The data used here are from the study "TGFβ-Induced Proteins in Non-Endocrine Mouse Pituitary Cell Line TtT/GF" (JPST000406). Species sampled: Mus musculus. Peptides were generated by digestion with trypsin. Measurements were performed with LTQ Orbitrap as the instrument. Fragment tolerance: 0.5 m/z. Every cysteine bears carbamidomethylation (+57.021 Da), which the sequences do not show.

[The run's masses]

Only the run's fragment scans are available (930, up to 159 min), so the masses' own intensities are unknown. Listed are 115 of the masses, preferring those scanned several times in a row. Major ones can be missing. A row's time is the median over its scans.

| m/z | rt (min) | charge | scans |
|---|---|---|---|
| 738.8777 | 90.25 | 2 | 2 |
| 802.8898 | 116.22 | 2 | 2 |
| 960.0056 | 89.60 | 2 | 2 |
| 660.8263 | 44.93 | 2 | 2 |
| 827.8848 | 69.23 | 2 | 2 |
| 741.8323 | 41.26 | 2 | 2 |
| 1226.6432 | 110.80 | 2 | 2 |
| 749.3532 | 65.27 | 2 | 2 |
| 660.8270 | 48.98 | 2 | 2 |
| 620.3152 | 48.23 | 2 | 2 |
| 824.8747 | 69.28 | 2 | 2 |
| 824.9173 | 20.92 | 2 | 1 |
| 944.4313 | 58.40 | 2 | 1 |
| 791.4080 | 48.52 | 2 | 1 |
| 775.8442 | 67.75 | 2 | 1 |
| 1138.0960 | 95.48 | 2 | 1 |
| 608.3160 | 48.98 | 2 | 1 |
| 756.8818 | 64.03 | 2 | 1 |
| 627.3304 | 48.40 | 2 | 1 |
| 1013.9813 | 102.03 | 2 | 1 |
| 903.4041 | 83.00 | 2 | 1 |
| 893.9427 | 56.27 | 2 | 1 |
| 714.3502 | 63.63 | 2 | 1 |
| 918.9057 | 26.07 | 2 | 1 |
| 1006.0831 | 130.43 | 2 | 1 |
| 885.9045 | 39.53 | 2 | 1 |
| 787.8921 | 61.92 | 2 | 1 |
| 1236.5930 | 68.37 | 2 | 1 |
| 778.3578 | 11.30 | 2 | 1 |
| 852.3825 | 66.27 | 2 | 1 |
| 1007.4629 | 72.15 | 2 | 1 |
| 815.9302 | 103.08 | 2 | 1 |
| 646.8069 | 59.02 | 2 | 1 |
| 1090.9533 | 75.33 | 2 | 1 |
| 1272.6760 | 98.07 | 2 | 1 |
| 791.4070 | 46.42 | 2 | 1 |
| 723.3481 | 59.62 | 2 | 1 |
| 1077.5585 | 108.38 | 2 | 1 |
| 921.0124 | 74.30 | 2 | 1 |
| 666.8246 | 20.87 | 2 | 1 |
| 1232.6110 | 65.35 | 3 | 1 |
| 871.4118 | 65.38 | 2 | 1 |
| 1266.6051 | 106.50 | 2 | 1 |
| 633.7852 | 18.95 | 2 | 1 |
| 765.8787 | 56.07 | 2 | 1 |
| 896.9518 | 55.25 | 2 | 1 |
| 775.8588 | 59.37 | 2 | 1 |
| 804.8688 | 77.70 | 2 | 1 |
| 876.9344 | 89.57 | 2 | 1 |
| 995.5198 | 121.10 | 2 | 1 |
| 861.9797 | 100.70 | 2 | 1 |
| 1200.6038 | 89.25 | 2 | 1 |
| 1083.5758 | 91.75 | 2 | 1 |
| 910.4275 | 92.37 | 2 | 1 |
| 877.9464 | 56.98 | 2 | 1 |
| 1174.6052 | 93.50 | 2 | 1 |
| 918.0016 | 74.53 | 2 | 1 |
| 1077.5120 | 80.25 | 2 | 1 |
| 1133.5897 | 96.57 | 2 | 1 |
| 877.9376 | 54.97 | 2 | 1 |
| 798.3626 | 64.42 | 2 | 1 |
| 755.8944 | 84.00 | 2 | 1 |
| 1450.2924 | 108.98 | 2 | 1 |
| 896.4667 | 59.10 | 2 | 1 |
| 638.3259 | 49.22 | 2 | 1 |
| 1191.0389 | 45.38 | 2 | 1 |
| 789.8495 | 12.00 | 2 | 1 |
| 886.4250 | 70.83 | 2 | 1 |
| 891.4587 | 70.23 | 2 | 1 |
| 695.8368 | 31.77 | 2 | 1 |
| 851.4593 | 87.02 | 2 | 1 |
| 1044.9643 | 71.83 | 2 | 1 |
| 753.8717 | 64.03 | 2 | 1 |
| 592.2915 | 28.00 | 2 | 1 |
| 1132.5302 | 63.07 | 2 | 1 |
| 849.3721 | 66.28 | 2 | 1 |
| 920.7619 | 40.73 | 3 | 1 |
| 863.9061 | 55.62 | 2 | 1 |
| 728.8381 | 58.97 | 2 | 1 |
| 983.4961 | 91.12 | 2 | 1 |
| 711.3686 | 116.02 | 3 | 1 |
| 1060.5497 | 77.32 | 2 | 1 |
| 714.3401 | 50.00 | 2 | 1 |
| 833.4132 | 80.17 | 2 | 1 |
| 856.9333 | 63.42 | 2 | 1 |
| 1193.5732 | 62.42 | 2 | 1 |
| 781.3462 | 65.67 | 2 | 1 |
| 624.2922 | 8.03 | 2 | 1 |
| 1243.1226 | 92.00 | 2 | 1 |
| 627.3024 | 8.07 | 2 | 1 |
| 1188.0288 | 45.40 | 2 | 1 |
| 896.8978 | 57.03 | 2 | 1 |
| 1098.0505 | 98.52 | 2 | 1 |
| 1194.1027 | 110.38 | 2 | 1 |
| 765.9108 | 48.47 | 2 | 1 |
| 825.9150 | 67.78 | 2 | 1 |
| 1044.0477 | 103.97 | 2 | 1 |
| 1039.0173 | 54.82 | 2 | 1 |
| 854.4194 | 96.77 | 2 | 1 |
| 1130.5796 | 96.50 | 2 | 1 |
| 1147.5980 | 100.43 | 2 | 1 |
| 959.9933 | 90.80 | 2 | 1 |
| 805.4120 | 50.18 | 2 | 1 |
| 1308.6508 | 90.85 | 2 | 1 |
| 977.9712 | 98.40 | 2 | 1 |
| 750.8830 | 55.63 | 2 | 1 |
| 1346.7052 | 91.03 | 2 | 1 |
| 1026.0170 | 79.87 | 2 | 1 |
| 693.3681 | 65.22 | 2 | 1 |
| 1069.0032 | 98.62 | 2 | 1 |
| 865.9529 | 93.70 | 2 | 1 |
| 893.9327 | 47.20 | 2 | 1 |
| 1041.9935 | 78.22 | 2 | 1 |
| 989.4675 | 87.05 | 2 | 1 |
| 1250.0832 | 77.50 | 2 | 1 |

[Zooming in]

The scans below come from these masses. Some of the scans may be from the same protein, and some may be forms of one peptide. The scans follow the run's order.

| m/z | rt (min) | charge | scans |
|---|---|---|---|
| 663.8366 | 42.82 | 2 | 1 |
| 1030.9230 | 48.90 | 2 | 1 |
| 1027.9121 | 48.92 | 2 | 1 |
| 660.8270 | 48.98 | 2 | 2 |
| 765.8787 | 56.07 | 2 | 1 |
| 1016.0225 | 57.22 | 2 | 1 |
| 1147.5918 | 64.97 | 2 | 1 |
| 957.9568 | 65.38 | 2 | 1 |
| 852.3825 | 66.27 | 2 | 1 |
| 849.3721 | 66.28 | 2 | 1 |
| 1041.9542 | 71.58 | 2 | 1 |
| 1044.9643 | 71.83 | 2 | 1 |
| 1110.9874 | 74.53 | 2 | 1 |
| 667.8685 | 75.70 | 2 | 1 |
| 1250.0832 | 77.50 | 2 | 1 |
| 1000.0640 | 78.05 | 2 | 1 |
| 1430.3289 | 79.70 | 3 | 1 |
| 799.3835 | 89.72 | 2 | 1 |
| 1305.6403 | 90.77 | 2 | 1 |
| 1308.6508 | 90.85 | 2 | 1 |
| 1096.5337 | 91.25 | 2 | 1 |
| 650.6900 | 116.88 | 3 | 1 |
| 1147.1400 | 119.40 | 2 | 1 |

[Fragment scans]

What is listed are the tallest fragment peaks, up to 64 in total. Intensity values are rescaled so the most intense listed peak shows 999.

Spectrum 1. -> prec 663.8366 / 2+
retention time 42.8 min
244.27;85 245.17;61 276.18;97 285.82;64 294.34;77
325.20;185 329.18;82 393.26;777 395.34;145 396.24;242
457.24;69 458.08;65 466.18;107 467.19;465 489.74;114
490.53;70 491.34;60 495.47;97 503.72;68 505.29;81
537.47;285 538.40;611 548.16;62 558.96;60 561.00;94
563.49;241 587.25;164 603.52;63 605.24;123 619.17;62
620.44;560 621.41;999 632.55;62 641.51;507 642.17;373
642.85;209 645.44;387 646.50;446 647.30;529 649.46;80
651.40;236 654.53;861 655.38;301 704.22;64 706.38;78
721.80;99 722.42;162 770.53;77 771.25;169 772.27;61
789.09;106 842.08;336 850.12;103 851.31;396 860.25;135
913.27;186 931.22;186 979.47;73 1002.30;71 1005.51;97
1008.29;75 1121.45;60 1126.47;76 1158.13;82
Interpretation: EAFQEALAAAGDK(+6), 99%
Explained peaks: 325.20 y3, 396.24 y4, 467.19 y5, 538.40 y6, 587.25 b5-18, 605.24 b5, 651.40 y7, 654.53 precursor-18^2, 722.42 y8, 851.31 y9, 979.47 y10, 1126.47 y11

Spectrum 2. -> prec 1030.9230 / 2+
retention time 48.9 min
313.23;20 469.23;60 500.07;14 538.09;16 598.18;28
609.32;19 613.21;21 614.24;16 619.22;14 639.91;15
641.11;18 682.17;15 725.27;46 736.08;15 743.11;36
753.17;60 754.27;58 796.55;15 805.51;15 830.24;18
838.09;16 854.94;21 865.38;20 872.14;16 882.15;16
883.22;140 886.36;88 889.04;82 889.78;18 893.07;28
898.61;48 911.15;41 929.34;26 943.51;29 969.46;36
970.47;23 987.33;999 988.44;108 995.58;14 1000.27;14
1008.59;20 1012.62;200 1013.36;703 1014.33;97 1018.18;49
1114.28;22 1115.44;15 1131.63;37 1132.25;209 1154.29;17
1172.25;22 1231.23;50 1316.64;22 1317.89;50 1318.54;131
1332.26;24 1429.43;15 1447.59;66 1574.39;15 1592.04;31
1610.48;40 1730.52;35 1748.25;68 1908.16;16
Interpretation: TYADYESVNECMEGVCK(+6), 99%
Explained peaks: 469.23 y4, 598.18 y5, 725.27 b6-18, 743.11 b6, 889.04 y7, 898.61 y15^2, 911.15 b8-18, 929.34 b8, 1018.18 y8, 1114.28 y9-18, 1115.44 y9-18 13C, 1132.25 y9, 1154.29 b10-18, 1172.25 b10, 1231.23 y10, 1318.54 y11, 1332.26 b11, 1447.59 y12, 1610.48 y13, 1730.52 b15-18

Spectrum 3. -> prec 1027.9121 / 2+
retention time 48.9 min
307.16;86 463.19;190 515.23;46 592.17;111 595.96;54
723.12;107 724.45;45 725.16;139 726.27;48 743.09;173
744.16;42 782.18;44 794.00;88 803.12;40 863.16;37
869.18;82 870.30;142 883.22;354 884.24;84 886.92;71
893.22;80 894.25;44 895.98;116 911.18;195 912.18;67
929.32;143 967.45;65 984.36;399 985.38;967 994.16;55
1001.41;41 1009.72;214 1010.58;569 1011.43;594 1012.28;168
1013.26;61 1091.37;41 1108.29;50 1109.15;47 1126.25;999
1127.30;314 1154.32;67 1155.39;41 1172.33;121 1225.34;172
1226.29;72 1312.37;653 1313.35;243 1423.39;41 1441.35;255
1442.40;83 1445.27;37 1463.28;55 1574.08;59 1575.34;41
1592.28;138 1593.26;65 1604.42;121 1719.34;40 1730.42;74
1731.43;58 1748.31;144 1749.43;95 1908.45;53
Against scan 2, this peptide measures about 6.02 Da lighter. The peaks in common include scan 2's b6, b8 and b10. Shifted by that mass: scan 2's y4 to 463.19, y5 to 592.17, y7 to 883.22, y8 to 1012.28, y9 to 1126.25.
Interpretation: TYADYESVNECMEGVCK, 99%
Explained peaks: 307.16 y2, 463.19 y4, 592.17 y5, 595.96 b5-18, 723.12 y6, 725.16 b6-18, 726.27 b6-18 13C, 743.09 b6, 744.16 b6 13C, 883.22 y7, 884.24 y7 13C, 895.98 y15^2, 911.18 b8-18, 912.18 b8-18 13C, 929.32 b8, 994.16 y8-18, 1012.28 y8, 1013.26 y8 13C, 1108.29 y9-18, 1126.25 y9, 1127.30 y9 13C, 1154.32 b10-18, 1172.33 b10, 1225.34 y10, 1226.29 y10 13C, 1312.37 y11, 1313.35 y11 13C, 1423.39 y12-18, 1441.35 y12, 1442.40 y12 13C, 1445.27 b12-18, 1463.28 b12, 1575.34 b13-17, 1604.42 y13, 1730.42 b15-18, 1908.45 b16

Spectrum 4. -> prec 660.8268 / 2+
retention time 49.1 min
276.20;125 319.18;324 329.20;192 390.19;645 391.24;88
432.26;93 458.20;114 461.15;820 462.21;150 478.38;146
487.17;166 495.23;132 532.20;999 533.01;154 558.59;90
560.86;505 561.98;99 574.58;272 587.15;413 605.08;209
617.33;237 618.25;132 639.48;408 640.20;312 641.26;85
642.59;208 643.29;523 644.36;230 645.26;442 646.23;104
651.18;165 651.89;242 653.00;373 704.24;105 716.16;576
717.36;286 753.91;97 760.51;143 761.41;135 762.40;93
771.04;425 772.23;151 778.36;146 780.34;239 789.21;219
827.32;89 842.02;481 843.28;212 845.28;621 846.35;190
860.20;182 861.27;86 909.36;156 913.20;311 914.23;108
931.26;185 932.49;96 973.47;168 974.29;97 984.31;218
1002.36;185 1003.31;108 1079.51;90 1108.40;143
Against scan 1, this peptide measures about 6.02 Da lighter. Shared peaks include scan 1's b5. Moved by the same mass: scan 1's y3 to 319.18, y4 to 390.19, y5 to 461.15, y6 to 532.20, y7 to 645.26.
Interpretation: EAFQEALAAAGDK, 99%
Explained peaks: 319.18 y3, 390.19 y4, 391.24 y4 13C, 458.20 b4-18, 461.15 y5, 462.21 y5 13C, 487.17 y10^2, 532.20 y6, 533.01 y6 13C, 560.86 y11^2, 587.15 b5-18, 605.08 b5, 645.26 y7, 646.23 y7 13C, 651.89 precursor-18^2, 716.16 y8, 717.36 y8 13C, 789.21 b7, 827.32 y9-18, 843.28 b8-17, 845.28 y9, 846.35 y9 13C, 860.20 b8, 861.27 b8 13C, 931.26 b9, 973.47 y10, 974.29 y10 13C, 984.31 b10-18, 1002.36 b10, 1003.31 b10 13C

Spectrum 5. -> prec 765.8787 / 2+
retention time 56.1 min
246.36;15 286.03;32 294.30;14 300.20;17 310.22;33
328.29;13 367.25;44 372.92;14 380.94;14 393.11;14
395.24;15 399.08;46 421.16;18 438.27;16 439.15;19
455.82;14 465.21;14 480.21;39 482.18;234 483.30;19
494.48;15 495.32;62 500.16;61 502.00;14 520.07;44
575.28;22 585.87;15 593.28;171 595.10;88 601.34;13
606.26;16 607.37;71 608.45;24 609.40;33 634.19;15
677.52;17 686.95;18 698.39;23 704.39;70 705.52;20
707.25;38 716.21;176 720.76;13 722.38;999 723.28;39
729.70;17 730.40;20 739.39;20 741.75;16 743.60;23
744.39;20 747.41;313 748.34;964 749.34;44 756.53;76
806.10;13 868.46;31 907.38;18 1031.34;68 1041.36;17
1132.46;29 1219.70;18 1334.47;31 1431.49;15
Interpretation: VPDSTYEMIGGLDK(+6), 99%
Explained peaks: 399.08 b4, 482.18 b5-18, 483.30 b5-18 13C, 495.32 y5, 500.16 b5, 707.25 y13-18^2, 716.21 y13^2, 722.38 y7-17, 723.28 y7-17 13C, 739.39 y7, 868.46 y8, 1031.34 y9, 1334.47 y12

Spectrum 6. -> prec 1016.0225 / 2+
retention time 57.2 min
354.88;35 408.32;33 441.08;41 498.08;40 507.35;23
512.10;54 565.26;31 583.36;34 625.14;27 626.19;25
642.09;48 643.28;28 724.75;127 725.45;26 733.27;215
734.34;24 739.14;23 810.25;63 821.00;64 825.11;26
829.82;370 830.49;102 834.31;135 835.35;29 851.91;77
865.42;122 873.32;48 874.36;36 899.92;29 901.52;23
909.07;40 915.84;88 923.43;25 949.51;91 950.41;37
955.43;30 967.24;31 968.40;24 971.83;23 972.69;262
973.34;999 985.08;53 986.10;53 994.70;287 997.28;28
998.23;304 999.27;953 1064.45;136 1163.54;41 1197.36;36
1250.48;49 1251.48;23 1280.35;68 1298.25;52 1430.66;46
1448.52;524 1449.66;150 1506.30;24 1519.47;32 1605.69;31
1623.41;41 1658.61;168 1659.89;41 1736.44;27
Interpretation: AETAPLPTSVDDTPEVLNR(+6), 99%
Explained peaks: 354.88 b4-18, 408.32 y3, 507.35 y4, 565.26 b6-18, 583.36 b6, 724.75 y13^2, 733.27 y6, 734.34 y6 13C, 829.82 y15^2, 834.31 y7, 835.35 y7 13C, 865.42 y16^2, 915.84 y17^2, 949.51 y8, 950.41 y8 13C, 967.24 b10, 968.40 b10 13C, 1064.45 y9, 1163.54 y10, 1197.36 b12, 1250.48 y11, 1251.48 y11 13C, 1280.35 b13-18, 1430.66 y13-18, 1448.52 y13, 1449.66 y13 13C, 1605.69 b16-18, 1658.61 y15

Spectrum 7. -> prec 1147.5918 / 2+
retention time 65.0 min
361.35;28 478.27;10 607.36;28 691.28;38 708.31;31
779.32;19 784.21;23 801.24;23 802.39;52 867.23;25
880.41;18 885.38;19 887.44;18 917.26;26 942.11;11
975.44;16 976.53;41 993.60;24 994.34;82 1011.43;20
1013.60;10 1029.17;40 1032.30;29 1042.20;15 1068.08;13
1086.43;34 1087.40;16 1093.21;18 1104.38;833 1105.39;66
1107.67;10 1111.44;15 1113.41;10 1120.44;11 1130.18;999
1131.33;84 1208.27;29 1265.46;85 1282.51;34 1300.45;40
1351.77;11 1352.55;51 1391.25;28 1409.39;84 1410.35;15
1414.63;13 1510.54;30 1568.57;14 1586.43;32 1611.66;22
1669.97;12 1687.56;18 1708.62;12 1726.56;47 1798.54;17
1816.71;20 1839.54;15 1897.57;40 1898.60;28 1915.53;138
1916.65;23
Interpretation: IIDIIDTTGSGDVNTATEVEPK(+6), 99%
Explained peaks: 607.36 y5, 691.28 y6-17, 708.31 y6, 779.32 y7, 784.21 b7, 867.23 b8-18, 994.34 y9, 1011.43 b10-18, 1029.17 b10, 1086.43 b11, 1087.40 b11 13C, 1208.27 y11, 1265.46 y12, 1282.51 b13-18, 1300.45 b13, 1352.55 y13, 1409.39 y14, 1410.35 y14 13C, 1510.54 y15, 1586.43 b16, 1611.66 y16, 1726.56 y17, 1816.71 b18, 1897.57 b19-18, 1915.53 b19, 1916.65 b19 13C

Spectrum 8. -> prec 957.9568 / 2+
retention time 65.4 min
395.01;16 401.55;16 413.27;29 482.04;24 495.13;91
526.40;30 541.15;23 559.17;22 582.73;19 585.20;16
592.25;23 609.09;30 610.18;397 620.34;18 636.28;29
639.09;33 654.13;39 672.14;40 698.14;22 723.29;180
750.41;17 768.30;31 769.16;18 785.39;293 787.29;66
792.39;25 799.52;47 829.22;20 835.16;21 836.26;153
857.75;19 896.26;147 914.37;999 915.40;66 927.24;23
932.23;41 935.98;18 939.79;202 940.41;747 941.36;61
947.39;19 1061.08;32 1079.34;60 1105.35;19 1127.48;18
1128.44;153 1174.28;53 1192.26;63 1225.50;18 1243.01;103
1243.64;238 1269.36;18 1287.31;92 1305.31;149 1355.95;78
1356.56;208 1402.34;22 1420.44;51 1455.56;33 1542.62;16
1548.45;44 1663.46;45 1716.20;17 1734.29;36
Interpretation: AEDGSVIDYELIDQDAR(+6), 99%
Explained peaks: 495.13 y4, 541.15 b6-18, 559.17 b6, 592.25 y5-18, 610.18 y5, 654.13 b7-18, 672.14 b7, 723.29 y6, 787.29 b8, 836.26 y7, 932.23 b9-18, 947.39 y8-18, 1079.34 b10, 1128.44 y9, 1174.28 b11-18, 1192.26 b11, 1225.50 y10-18, 1243.64 y10, 1287.31 b12-18, 1305.31 b12, 1356.56 y11, 1420.44 b13, 1455.56 y12, 1548.45 b14, 1663.46 b15

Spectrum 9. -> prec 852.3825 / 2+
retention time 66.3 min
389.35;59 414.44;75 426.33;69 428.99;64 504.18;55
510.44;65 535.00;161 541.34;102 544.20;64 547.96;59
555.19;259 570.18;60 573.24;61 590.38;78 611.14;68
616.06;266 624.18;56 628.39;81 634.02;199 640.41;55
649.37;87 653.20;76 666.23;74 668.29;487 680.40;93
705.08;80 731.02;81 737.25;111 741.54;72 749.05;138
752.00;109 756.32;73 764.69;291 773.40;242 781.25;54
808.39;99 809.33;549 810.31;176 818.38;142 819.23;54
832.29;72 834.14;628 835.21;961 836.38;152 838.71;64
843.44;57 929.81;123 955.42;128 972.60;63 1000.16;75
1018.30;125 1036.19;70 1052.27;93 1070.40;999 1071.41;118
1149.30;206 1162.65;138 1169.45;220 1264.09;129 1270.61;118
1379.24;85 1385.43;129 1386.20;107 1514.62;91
Interpretation: SACDTVDTWLDDTAK(+6), 99%
Explained peaks: 535.00 b5, 555.19 y5, 616.06 b6-18, 634.02 b6, 668.29 y6, 731.02 b7-18, 749.05 b7, 773.40 y13^2, 809.33 y14^2, 832.29 b8-18, 843.44 precursor-18^2, 955.42 y8, 1018.30 b9-18, 1036.19 b9, 1052.27 y9-18, 1070.40 y9, 1071.41 y9 13C, 1149.30 b10, 1169.45 y10, 1270.61 y11, 1379.24 b12, 1385.43 y12

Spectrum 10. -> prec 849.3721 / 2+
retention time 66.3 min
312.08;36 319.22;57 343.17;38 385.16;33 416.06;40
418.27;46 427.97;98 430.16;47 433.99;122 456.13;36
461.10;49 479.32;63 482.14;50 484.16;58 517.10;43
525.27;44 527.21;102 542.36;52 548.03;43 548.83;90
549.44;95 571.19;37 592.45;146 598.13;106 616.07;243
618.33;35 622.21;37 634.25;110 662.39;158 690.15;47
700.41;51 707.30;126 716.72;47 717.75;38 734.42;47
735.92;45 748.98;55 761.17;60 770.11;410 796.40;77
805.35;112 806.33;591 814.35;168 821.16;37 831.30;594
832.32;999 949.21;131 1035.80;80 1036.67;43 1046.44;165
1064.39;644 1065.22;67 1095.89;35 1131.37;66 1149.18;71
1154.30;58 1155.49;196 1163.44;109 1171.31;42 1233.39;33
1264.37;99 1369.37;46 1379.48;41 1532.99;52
Against scan 9, this peptide measures about 6.02 Da lighter. Recurring here: that scan's b6, b7 and b10. Moved by the same mass: that scan's y5 to 548.83, y6 to 662.39, y8 to 949.21, y9 to 1064.39, y10 to 1163.44.
Interpretation: SACDTVDTWLDDTAK, 99%
Explained peaks: 433.99 b4 or y4, 517.10 b5-18, 548.83 y5, 616.07 b6-18, 634.25 b6, 662.39 y6, 748.98 b7, 770.11 y13^2, 806.33 y14^2, 831.30 y7-17, 832.32 b8-18, 949.21 y8, 1046.44 y9-18, 1064.39 y9, 1065.22 y9 13C, 1131.37 b10-18, 1149.18 b10, 1163.44 y10, 1264.37 b11 or y11

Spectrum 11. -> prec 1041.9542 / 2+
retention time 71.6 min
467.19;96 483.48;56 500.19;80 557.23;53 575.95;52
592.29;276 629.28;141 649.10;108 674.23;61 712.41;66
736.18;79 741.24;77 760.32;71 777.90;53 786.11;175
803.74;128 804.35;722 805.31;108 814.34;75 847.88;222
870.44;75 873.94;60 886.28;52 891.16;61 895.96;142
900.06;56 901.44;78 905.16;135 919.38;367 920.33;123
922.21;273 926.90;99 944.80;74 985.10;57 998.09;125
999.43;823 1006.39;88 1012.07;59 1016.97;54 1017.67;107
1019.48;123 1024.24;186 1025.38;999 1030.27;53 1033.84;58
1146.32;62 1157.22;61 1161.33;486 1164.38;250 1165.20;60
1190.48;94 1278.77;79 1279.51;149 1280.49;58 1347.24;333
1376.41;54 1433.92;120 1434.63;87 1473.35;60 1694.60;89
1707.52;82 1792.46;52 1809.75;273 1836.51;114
Interpretation: ICDPYSWLEDPDSEQTK, 99%
Explained peaks: 592.29 y5, 649.10 b5, 674.23 y11^2, 736.18 b6, 804.35 y7, 805.31 y7 13C, 847.88 y14^2, 901.44 y8-18, 919.38 y8, 920.33 y8 13C, 922.21 b7, 1030.27 y9-18, 1146.32 b9-18, 1161.33 y10, 1164.38 b9, 1165.20 b9 13C, 1279.51 b10, 1280.49 b10 13C, 1347.24 y11, 1376.41 b11, 1434.63 y12, 1473.35 b12-18, 1694.60 y14, 1707.52 b14, 1809.75 y15

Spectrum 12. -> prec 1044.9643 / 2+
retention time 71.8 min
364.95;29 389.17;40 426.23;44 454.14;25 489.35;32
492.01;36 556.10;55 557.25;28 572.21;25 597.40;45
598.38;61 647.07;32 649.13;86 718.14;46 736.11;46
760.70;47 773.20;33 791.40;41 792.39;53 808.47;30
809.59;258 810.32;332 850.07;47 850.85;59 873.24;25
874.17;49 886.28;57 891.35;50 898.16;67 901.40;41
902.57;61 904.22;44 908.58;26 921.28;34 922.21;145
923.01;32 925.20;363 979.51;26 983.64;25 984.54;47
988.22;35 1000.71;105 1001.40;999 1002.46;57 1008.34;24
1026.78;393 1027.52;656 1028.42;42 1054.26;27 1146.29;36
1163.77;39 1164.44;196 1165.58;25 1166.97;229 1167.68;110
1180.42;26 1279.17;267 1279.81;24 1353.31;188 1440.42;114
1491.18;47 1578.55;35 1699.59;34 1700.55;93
Relative to scan 11, this peptide measures about 6.02 Da heavier. Shared peaks include scan 11's b5, b6, b7, b9 and b10. Moved by the same mass: that scan's y7 to 810.32, y8 to 925.20, y10 to 1167.68, y11 to 1353.31, y12 to 1440.42.
Interpretation: ICDPYSWLEDPDSEQTK(+6), 99%
Explained peaks: 389.17 b3, 649.13 b5, 718.14 b6-18, 736.11 b6, 810.32 y7, 850.85 y14^2, 904.22 b7-18, 922.21 b7, 925.20 y8, 988.22 y16^2, 1054.26 y9, 1146.29 b9-18, 1164.44 b9, 1165.58 b9 13C, 1167.68 y10, 1279.17 b10, 1353.31 y11, 1440.42 y12, 1578.55 b13, 1700.55 y14

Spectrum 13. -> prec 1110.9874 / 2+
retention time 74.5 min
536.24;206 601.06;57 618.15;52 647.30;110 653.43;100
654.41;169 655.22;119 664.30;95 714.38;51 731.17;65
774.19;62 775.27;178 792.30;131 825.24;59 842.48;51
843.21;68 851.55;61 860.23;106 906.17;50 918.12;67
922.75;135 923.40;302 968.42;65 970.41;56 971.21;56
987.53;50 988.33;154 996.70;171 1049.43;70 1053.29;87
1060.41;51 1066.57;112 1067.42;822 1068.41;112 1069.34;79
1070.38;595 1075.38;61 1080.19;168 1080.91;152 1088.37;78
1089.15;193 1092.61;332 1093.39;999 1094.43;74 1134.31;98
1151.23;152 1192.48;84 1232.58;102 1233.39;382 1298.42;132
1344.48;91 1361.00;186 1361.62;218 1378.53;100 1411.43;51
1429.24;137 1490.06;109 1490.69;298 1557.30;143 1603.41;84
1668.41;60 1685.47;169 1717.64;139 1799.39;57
Interpretation: IDCDNLEQYFMQQGGGPDK(+6), 99%
Explained peaks: 536.24 y6, 601.06 b5-17, 618.15 b5, 647.30 y7-17, 664.30 y7, 714.38 b6-17, 731.17 b6, 774.19 y8-18, 775.27 y8-17, 792.30 y8, 843.21 b7-17, 860.23 b7, 906.17 y9-17, 923.40 y9, 970.41 b8-18, 988.33 b8, 996.70 y17^2, 1053.29 y10-17, 1070.38 y10, 1134.31 b9-17, 1151.23 b9, 1233.39 y11, 1298.42 b10, 1344.48 y12-17, 1361.62 y12, 1411.43 b11-18, 1429.24 b11, 1490.69 y13, 1557.30 b12, 1603.41 y14, 1668.41 b13-17, 1685.47 b13, 1717.64 y15, 1799.39 b15

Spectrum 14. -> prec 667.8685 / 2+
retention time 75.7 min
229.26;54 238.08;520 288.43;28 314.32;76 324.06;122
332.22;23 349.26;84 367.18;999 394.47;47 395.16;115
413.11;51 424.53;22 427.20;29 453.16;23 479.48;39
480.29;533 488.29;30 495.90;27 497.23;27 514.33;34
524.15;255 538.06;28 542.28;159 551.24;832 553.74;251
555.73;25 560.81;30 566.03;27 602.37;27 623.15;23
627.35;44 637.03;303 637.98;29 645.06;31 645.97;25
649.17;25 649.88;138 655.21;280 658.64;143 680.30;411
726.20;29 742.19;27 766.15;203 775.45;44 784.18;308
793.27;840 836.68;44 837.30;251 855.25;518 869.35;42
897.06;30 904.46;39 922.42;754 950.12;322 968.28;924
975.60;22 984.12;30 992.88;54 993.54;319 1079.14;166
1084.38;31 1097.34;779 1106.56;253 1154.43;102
Interpretation: EVLAELEALEGR(+6), 99%
Explained peaks: 238.08 y2, 314.32 a3, 324.06 b3-18, 349.26 y3-18, 367.18 y3, 395.16 b4-18, 413.11 b4, 480.29 y4, 497.23 y9^2, 514.33 a5, 524.15 b5-18, 542.28 b5, 551.24 y5, 553.74 y10^2, 627.35 a6, 655.21 b6, 658.64 precursor-18^2, 680.30 y6, 766.15 b7-18, 775.45 y7-18, 784.18 b7, 793.27 y7, 837.30 b8-18, 855.25 b8, 904.46 y8-18, 922.42 y8, 968.28 b9, 993.54 y9, 1097.34 b10, 1106.56 y10, 1154.43 b11

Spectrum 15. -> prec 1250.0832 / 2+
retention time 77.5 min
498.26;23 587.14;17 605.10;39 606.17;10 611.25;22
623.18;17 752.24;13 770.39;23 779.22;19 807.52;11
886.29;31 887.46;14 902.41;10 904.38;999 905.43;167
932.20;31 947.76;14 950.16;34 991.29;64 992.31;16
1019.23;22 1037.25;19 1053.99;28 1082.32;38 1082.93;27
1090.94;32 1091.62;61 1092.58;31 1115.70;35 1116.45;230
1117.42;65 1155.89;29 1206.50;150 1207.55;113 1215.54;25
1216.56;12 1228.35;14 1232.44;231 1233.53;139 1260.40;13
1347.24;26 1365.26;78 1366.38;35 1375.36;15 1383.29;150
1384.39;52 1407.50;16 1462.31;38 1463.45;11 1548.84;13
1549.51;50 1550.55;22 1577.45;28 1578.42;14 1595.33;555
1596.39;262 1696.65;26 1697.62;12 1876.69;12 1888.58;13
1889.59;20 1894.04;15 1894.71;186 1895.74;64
Interpretation: MGFGPDPTFSSCVPDPPVISEEK(+6), 99%
Explained peaks: 498.26 y4, 605.10 b6, 606.17 b6 13C, 611.25 y5, 886.29 y8-18, 887.46 y8-18 13C, 904.38 y8, 905.43 y8 13C, 932.20 b9-18, 950.16 b9, 1053.99 y19^2, 1082.32 y20^2, 1116.45 y10, 1117.42 y10 13C, 1155.89 y21^2, 1215.54 y11, 1216.56 y11 13C, 1365.26 b13-18, 1366.38 b13-18 13C, 1383.29 b13, 1384.39 b13 13C, 1549.51 y14, 1550.55 y14 13C, 1577.45 b15-18, 1578.42 b15-18 13C, 1595.33 b15, 1596.39 b15 13C, 1696.65 y15, 1697.62 y15 13C, 1888.58 b18, 1894.71 y17, 1895.74 y17 13C

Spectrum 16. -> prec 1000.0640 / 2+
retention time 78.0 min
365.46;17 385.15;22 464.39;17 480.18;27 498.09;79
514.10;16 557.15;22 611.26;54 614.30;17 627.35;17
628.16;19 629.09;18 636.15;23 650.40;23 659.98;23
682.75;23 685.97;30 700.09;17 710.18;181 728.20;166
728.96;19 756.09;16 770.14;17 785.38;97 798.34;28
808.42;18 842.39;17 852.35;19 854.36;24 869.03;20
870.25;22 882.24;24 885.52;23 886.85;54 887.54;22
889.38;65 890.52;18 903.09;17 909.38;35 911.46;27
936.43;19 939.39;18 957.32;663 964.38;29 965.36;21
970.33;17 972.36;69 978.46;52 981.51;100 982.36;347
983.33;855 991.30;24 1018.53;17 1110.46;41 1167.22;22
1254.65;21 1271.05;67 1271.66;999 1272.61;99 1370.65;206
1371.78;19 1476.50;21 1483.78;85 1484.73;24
Interpretation: EGDTIIVPGVEGPIVTQIR(+6), 90%
Explained peaks: 385.15 b4-18, 498.09 b5-18, 611.26 b6-18, 685.97 y13^2, 710.18 b7-18, 728.20 b7, 854.36 a9, 882.24 b9, 889.38 y8, 890.52 y8 13C, 981.51 b10, 1110.46 b11, 1254.65 y12-17, 1271.66 y12, 1272.61 y12 13C, 1370.65 y13, 1371.78 y13 13C, 1476.50 b15, 1483.78 y14, 1484.73 y14 13C

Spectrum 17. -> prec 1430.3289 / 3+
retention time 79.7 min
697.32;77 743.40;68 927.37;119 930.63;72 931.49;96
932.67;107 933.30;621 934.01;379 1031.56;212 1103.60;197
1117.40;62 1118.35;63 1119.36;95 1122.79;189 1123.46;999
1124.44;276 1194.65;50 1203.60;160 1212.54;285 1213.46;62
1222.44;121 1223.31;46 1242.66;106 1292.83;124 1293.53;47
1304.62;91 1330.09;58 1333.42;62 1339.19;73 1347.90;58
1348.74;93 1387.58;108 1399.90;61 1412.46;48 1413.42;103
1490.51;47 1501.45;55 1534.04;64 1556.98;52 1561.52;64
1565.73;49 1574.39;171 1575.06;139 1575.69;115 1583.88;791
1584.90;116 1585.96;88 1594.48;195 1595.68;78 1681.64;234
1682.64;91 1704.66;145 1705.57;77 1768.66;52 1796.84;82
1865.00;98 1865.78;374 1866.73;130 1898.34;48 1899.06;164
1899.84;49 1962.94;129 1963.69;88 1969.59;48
Interpretation: VEYTPYEEGVHSVDVTYDGSPVPSSPFQVPVTEGCDPSR(+6), 90%
Explained peaks: 697.32 y6, 927.37 y8, 933.30 y17^2, 1031.56 y19^2, 1103.60 y21^2, 1123.46 y10, 1124.44 y10 13C, 1203.60 b22-18^2, 1212.54 b22^2, 1222.44 y11, 1223.31 y11 13C, 1242.66 y23^2, 1292.83 y24^2, 1304.62 b24^2 or b11, 1339.19 b25-18^2, 1347.90 b25^2, 1387.58 b26-18^2, 1399.90 y26^2, 1490.51 b13, 1534.04 b28^2, 1561.52 y29^2, 1575.06 b29-18^2 or b29-17^2, 1583.88 b29^2, 1594.48 y14, 1681.64 y15 or b31^2, 1704.66 b15, 1705.57 b15 13C, 1796.84 b33^2, 1865.78 y17, 1866.73 y17 13C, 1899.06 y35^2, 1962.94 b36^2

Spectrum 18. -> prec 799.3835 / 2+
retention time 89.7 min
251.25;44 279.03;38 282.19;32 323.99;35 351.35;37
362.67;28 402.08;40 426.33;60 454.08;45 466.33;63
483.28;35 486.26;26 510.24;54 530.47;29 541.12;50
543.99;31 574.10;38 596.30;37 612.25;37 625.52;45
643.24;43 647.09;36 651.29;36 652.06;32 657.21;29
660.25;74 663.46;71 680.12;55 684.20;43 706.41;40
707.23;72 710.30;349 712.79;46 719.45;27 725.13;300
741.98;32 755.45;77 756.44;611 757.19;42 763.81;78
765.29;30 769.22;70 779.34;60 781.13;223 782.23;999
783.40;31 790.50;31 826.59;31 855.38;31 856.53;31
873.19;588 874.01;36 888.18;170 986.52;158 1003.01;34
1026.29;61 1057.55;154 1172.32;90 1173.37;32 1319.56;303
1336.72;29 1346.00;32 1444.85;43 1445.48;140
Interpretation: MFFDALYDEDVVK(+6), 99%
Explained peaks: 279.03 b2, 351.35 y3, 466.33 y4, 541.12 b4, 612.25 b5, 660.25 y11^2, 707.23 b6-18, 710.30 y6, 725.13 b6, 855.38 y7-18, 873.19 y7, 874.01 y7 13C, 888.18 b7, 986.52 y8, 1057.55 y9, 1172.32 y10, 1173.37 y10 13C, 1319.56 y11, 1445.48 b12

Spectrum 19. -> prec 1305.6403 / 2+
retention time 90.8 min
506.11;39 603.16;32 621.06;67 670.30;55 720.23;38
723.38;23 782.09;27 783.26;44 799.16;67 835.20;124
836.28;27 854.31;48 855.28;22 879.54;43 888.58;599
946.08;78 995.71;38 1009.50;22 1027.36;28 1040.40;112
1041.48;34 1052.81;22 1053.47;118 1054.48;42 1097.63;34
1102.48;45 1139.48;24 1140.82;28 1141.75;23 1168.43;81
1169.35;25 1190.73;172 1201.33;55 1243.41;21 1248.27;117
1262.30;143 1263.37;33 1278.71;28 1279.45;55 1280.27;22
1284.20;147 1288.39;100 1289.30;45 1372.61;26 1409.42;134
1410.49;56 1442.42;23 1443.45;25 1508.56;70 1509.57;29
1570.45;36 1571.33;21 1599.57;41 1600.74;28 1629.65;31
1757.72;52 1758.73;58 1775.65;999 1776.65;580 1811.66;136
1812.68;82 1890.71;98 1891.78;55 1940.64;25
Interpretation: DDVSGFVDPGLVLQDAQALHEAGEK, 99%
Explained peaks: 603.16 b6-18, 621.06 b6, 670.30 y6, 720.23 b7, 783.26 y7, 835.20 b8, 854.31 y8, 855.28 y8 13C, 888.58 y17^2, 1053.47 y10, 1054.48 y10 13C, 1097.63 y21^2, 1102.48 b11, 1168.43 y11, 1169.35 y11 13C, 1190.73 y23^2, 1201.33 b12, 1248.27 y24^2, 1279.45 y12-17, 1280.27 y12-17 13C, 1409.42 y13, 1410.49 y13 13C, 1442.42 b14, 1443.45 b14 13C, 1508.56 y14, 1509.57 y14 13C, 1757.72 y17-18, 1775.65 y17, 1776.65 y17 13C, 1890.71 y18, 1891.78 y18 13C, 1940.64 b19

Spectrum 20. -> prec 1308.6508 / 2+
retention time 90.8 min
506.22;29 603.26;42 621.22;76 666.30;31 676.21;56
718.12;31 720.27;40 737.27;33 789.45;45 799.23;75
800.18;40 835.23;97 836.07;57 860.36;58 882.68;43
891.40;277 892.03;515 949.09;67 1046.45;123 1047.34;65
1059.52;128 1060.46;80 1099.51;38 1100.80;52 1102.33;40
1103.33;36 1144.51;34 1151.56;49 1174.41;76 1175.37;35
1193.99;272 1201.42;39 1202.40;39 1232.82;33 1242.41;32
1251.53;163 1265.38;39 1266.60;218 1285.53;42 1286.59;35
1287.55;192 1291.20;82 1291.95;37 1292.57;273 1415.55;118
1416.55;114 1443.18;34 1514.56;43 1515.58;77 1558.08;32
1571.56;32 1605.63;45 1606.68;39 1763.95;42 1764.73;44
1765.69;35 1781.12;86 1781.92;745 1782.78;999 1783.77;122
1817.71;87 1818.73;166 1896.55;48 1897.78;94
Against scan 19, the neutral mass is about 6.02 Da heavier. Shared peaks include that scan's b6, b7, b8, b11 and b12. Moved by the same mass: scan 19's y6 to 676.21, y7 to 789.45, y8 to 860.36, y10 to 1059.52, y11 to 1174.41.
Interpretation: DDVSGFVDPGLVLQDAQALHEAGEK(+6), 99%
Explained peaks: 603.26 b6-18, 621.22 b6, 676.21 y6, 720.27 b7, 789.45 y7, 835.23 b8, 836.07 b8 13C, 860.36 y8, 891.40 y17^2, 949.09 y18^2, 1059.52 y10, 1060.46 y10 13C, 1102.33 b11, 1174.41 y11, 1175.37 y11 13C, 1193.99 y23^2, 1201.42 b12, 1251.53 y24^2, 1285.53 y12-17, 1415.55 y13, 1416.55 y13 13C, 1763.95 y17-18, 1781.92 y17, 1782.78 y17 13C

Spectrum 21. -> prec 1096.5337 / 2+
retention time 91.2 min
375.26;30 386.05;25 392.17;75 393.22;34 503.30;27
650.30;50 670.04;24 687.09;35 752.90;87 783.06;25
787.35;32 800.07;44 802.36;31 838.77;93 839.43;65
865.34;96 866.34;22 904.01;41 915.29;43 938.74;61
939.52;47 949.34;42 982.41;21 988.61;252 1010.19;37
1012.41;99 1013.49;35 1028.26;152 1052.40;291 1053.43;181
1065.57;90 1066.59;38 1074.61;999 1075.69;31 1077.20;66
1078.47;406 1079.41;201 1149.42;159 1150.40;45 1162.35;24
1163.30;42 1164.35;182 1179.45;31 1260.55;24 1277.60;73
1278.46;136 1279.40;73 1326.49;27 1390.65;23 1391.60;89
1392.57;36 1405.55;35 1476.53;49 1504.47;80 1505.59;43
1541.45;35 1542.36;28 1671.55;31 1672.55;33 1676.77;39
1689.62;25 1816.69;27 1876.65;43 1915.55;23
Interpretation: EVMQEVAQLSQFDEELYK(+6), 90%
Explained peaks: 670.04 y5-17, 687.09 y5, 787.35 b7, 802.36 y6, 915.29 b8, 949.34 y7, 982.41 y16^2, 1010.19 b9-18, 1028.26 b9, 1077.20 y8, 1164.35 y9, 1260.55 y10-17, 1277.60 y10, 1390.65 b12, 1405.55 y11, 1476.53 y12, 1876.65 b16

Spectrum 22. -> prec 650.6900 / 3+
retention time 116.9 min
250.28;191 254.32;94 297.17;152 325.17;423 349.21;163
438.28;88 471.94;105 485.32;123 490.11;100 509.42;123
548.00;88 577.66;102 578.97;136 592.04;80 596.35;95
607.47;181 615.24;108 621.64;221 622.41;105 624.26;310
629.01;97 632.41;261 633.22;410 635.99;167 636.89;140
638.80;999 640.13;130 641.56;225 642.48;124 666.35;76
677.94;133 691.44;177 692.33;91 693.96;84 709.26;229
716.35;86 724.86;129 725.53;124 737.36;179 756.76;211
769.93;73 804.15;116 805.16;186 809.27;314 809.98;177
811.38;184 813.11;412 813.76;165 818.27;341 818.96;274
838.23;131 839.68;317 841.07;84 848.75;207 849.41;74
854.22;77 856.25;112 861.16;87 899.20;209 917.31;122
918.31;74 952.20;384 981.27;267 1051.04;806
Interpretation: ENAPAIIFIDEIDAIATK(+6), 99%
Explained peaks: 325.17 y3, 438.28 y4, 485.32 b9^2, 548.00 y10^2, 596.35 b6, 607.47 b11^2, 624.26 y6, 677.94 y12^2, 709.26 b7, 737.36 y7, 756.76 b14^2, 769.93 y14^2, 813.11 b15^2, 818.27 y15^2, 854.22 y16^2

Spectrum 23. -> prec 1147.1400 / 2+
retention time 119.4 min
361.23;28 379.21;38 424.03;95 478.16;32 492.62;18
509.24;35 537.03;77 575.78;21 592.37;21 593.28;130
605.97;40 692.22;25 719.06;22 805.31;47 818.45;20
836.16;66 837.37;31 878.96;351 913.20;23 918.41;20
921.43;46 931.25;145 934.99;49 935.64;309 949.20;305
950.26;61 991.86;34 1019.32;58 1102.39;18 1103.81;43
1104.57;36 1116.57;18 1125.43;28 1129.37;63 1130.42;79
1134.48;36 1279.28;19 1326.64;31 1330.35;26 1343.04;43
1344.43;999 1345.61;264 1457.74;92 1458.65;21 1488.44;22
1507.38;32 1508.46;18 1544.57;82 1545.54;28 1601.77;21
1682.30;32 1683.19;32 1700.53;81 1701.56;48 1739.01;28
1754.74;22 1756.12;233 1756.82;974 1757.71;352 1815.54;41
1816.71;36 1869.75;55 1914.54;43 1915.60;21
Interpretation: YFILPDSLPLDTLLVDVEPK(+6), 99%
Explained peaks: 379.21 y3, 424.03 b3, 478.16 y4, 509.24 a4, 537.03 b4, 593.28 y5, 605.97 a5, 692.22 y6, 805.31 y7, 836.16 b7, 878.96 y16^2, 918.41 y8, 921.43 a8, 931.25 b8-18, 935.64 y17^2, 949.20 b8, 950.26 b8 13C, 991.86 y18^2, 1019.32 y9, 1134.48 y10, 1326.64 y12-18, 1344.43 y12, 1345.61 y12 13C, 1457.74 y13, 1458.65 y13 13C, 1488.44 b13, 1544.57 y14, 1545.54 y14 13C, 1601.77 b14, 1700.53 b15, 1701.56 b15 13C, 1756.82 y16, 1757.71 y16 13C, 1815.54 b16, 1816.71 b16 13C, 1869.75 y17

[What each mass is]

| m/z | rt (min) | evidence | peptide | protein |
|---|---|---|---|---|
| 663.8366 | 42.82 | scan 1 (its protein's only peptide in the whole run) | EAFQEALAAAGDK(+6) | Txn (rests on one peptide) |
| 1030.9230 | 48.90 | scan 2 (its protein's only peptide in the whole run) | TYADYESVNECMEGVCK(+6) | Erh (rests on one peptide) |
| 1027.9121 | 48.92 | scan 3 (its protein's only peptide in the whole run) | TYADYESVNECMEGVCK | Erh (rests on one peptide) |
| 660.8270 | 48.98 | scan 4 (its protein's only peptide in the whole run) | EAFQEALAAAGDK | Txn (rests on one peptide) |
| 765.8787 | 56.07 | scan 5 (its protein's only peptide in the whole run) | VPDSTYEMIGGLDK(+6) | Psmc5 (rests on one peptide) |
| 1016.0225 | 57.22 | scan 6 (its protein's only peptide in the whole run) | AETAPLPTSVDDTPEVLNR(+6) | Cds2 (rests on one peptide) |
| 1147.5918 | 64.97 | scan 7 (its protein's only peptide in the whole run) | IIDIIDTTGSGDVNTATEVEPK(+6) | Tpp2 (rests on one peptide) |
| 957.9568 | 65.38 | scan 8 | AEDGSVIDYELIDQDAR(+6) | Anxa2 |
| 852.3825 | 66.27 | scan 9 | SACDTVDTWLDDTAK(+6) | Dync1h1 |
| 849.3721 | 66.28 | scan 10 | SACDTVDTWLDDTAK | Dync1h1 |
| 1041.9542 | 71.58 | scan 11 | ICDPYSWLEDPDSEQTK | Prep |
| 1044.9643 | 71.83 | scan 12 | ICDPYSWLEDPDSEQTK(+6) | Prep |
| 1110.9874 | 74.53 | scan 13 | IDCDNLEQYFMQQGGGPDK(+6) | Ddx1 |
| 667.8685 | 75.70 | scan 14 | EVLAELEALEGR(+6) | Pck2 |
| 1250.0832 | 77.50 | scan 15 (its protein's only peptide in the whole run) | MGFGPDPTFSSCVPDPPVISEEK(+6) | Ltbp1 (rests on one peptide) |
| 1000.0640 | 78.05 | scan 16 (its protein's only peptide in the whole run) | EGDTIIVPGVEGPIVTQIR(+6) | Eif5b (rests on one peptide) |
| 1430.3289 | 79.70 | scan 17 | VEYTPYEEGVHSVDVTYDGSPVPSSPFQVPVTEGCDPSR(+6) | Flna |
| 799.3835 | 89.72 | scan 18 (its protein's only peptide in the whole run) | MFFDALYDEDVVK(+6) | Eif4g1 (rests on one peptide) |
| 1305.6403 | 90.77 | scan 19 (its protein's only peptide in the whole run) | DDVSGFVDPGLVLQDAQALHEAGEK | Anxa8 (rests on one peptide) |
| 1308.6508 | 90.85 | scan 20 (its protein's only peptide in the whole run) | DDVSGFVDPGLVLQDAQALHEAGEK(+6) | Anxa8 (rests on one peptide) |
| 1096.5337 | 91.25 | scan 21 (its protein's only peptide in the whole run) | EVMQEVAQLSQFDEELYK(+6) | Sars1 (rests on one peptide) |
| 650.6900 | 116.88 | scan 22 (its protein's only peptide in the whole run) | ENAPAIIFIDEIDAIATK(+6) | Psmc4 (rests on one peptide) |
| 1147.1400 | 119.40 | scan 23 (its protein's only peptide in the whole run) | YFILPDSLPLDTLLVDVEPK(+6) | Snrpd1 (rests on one peptide) |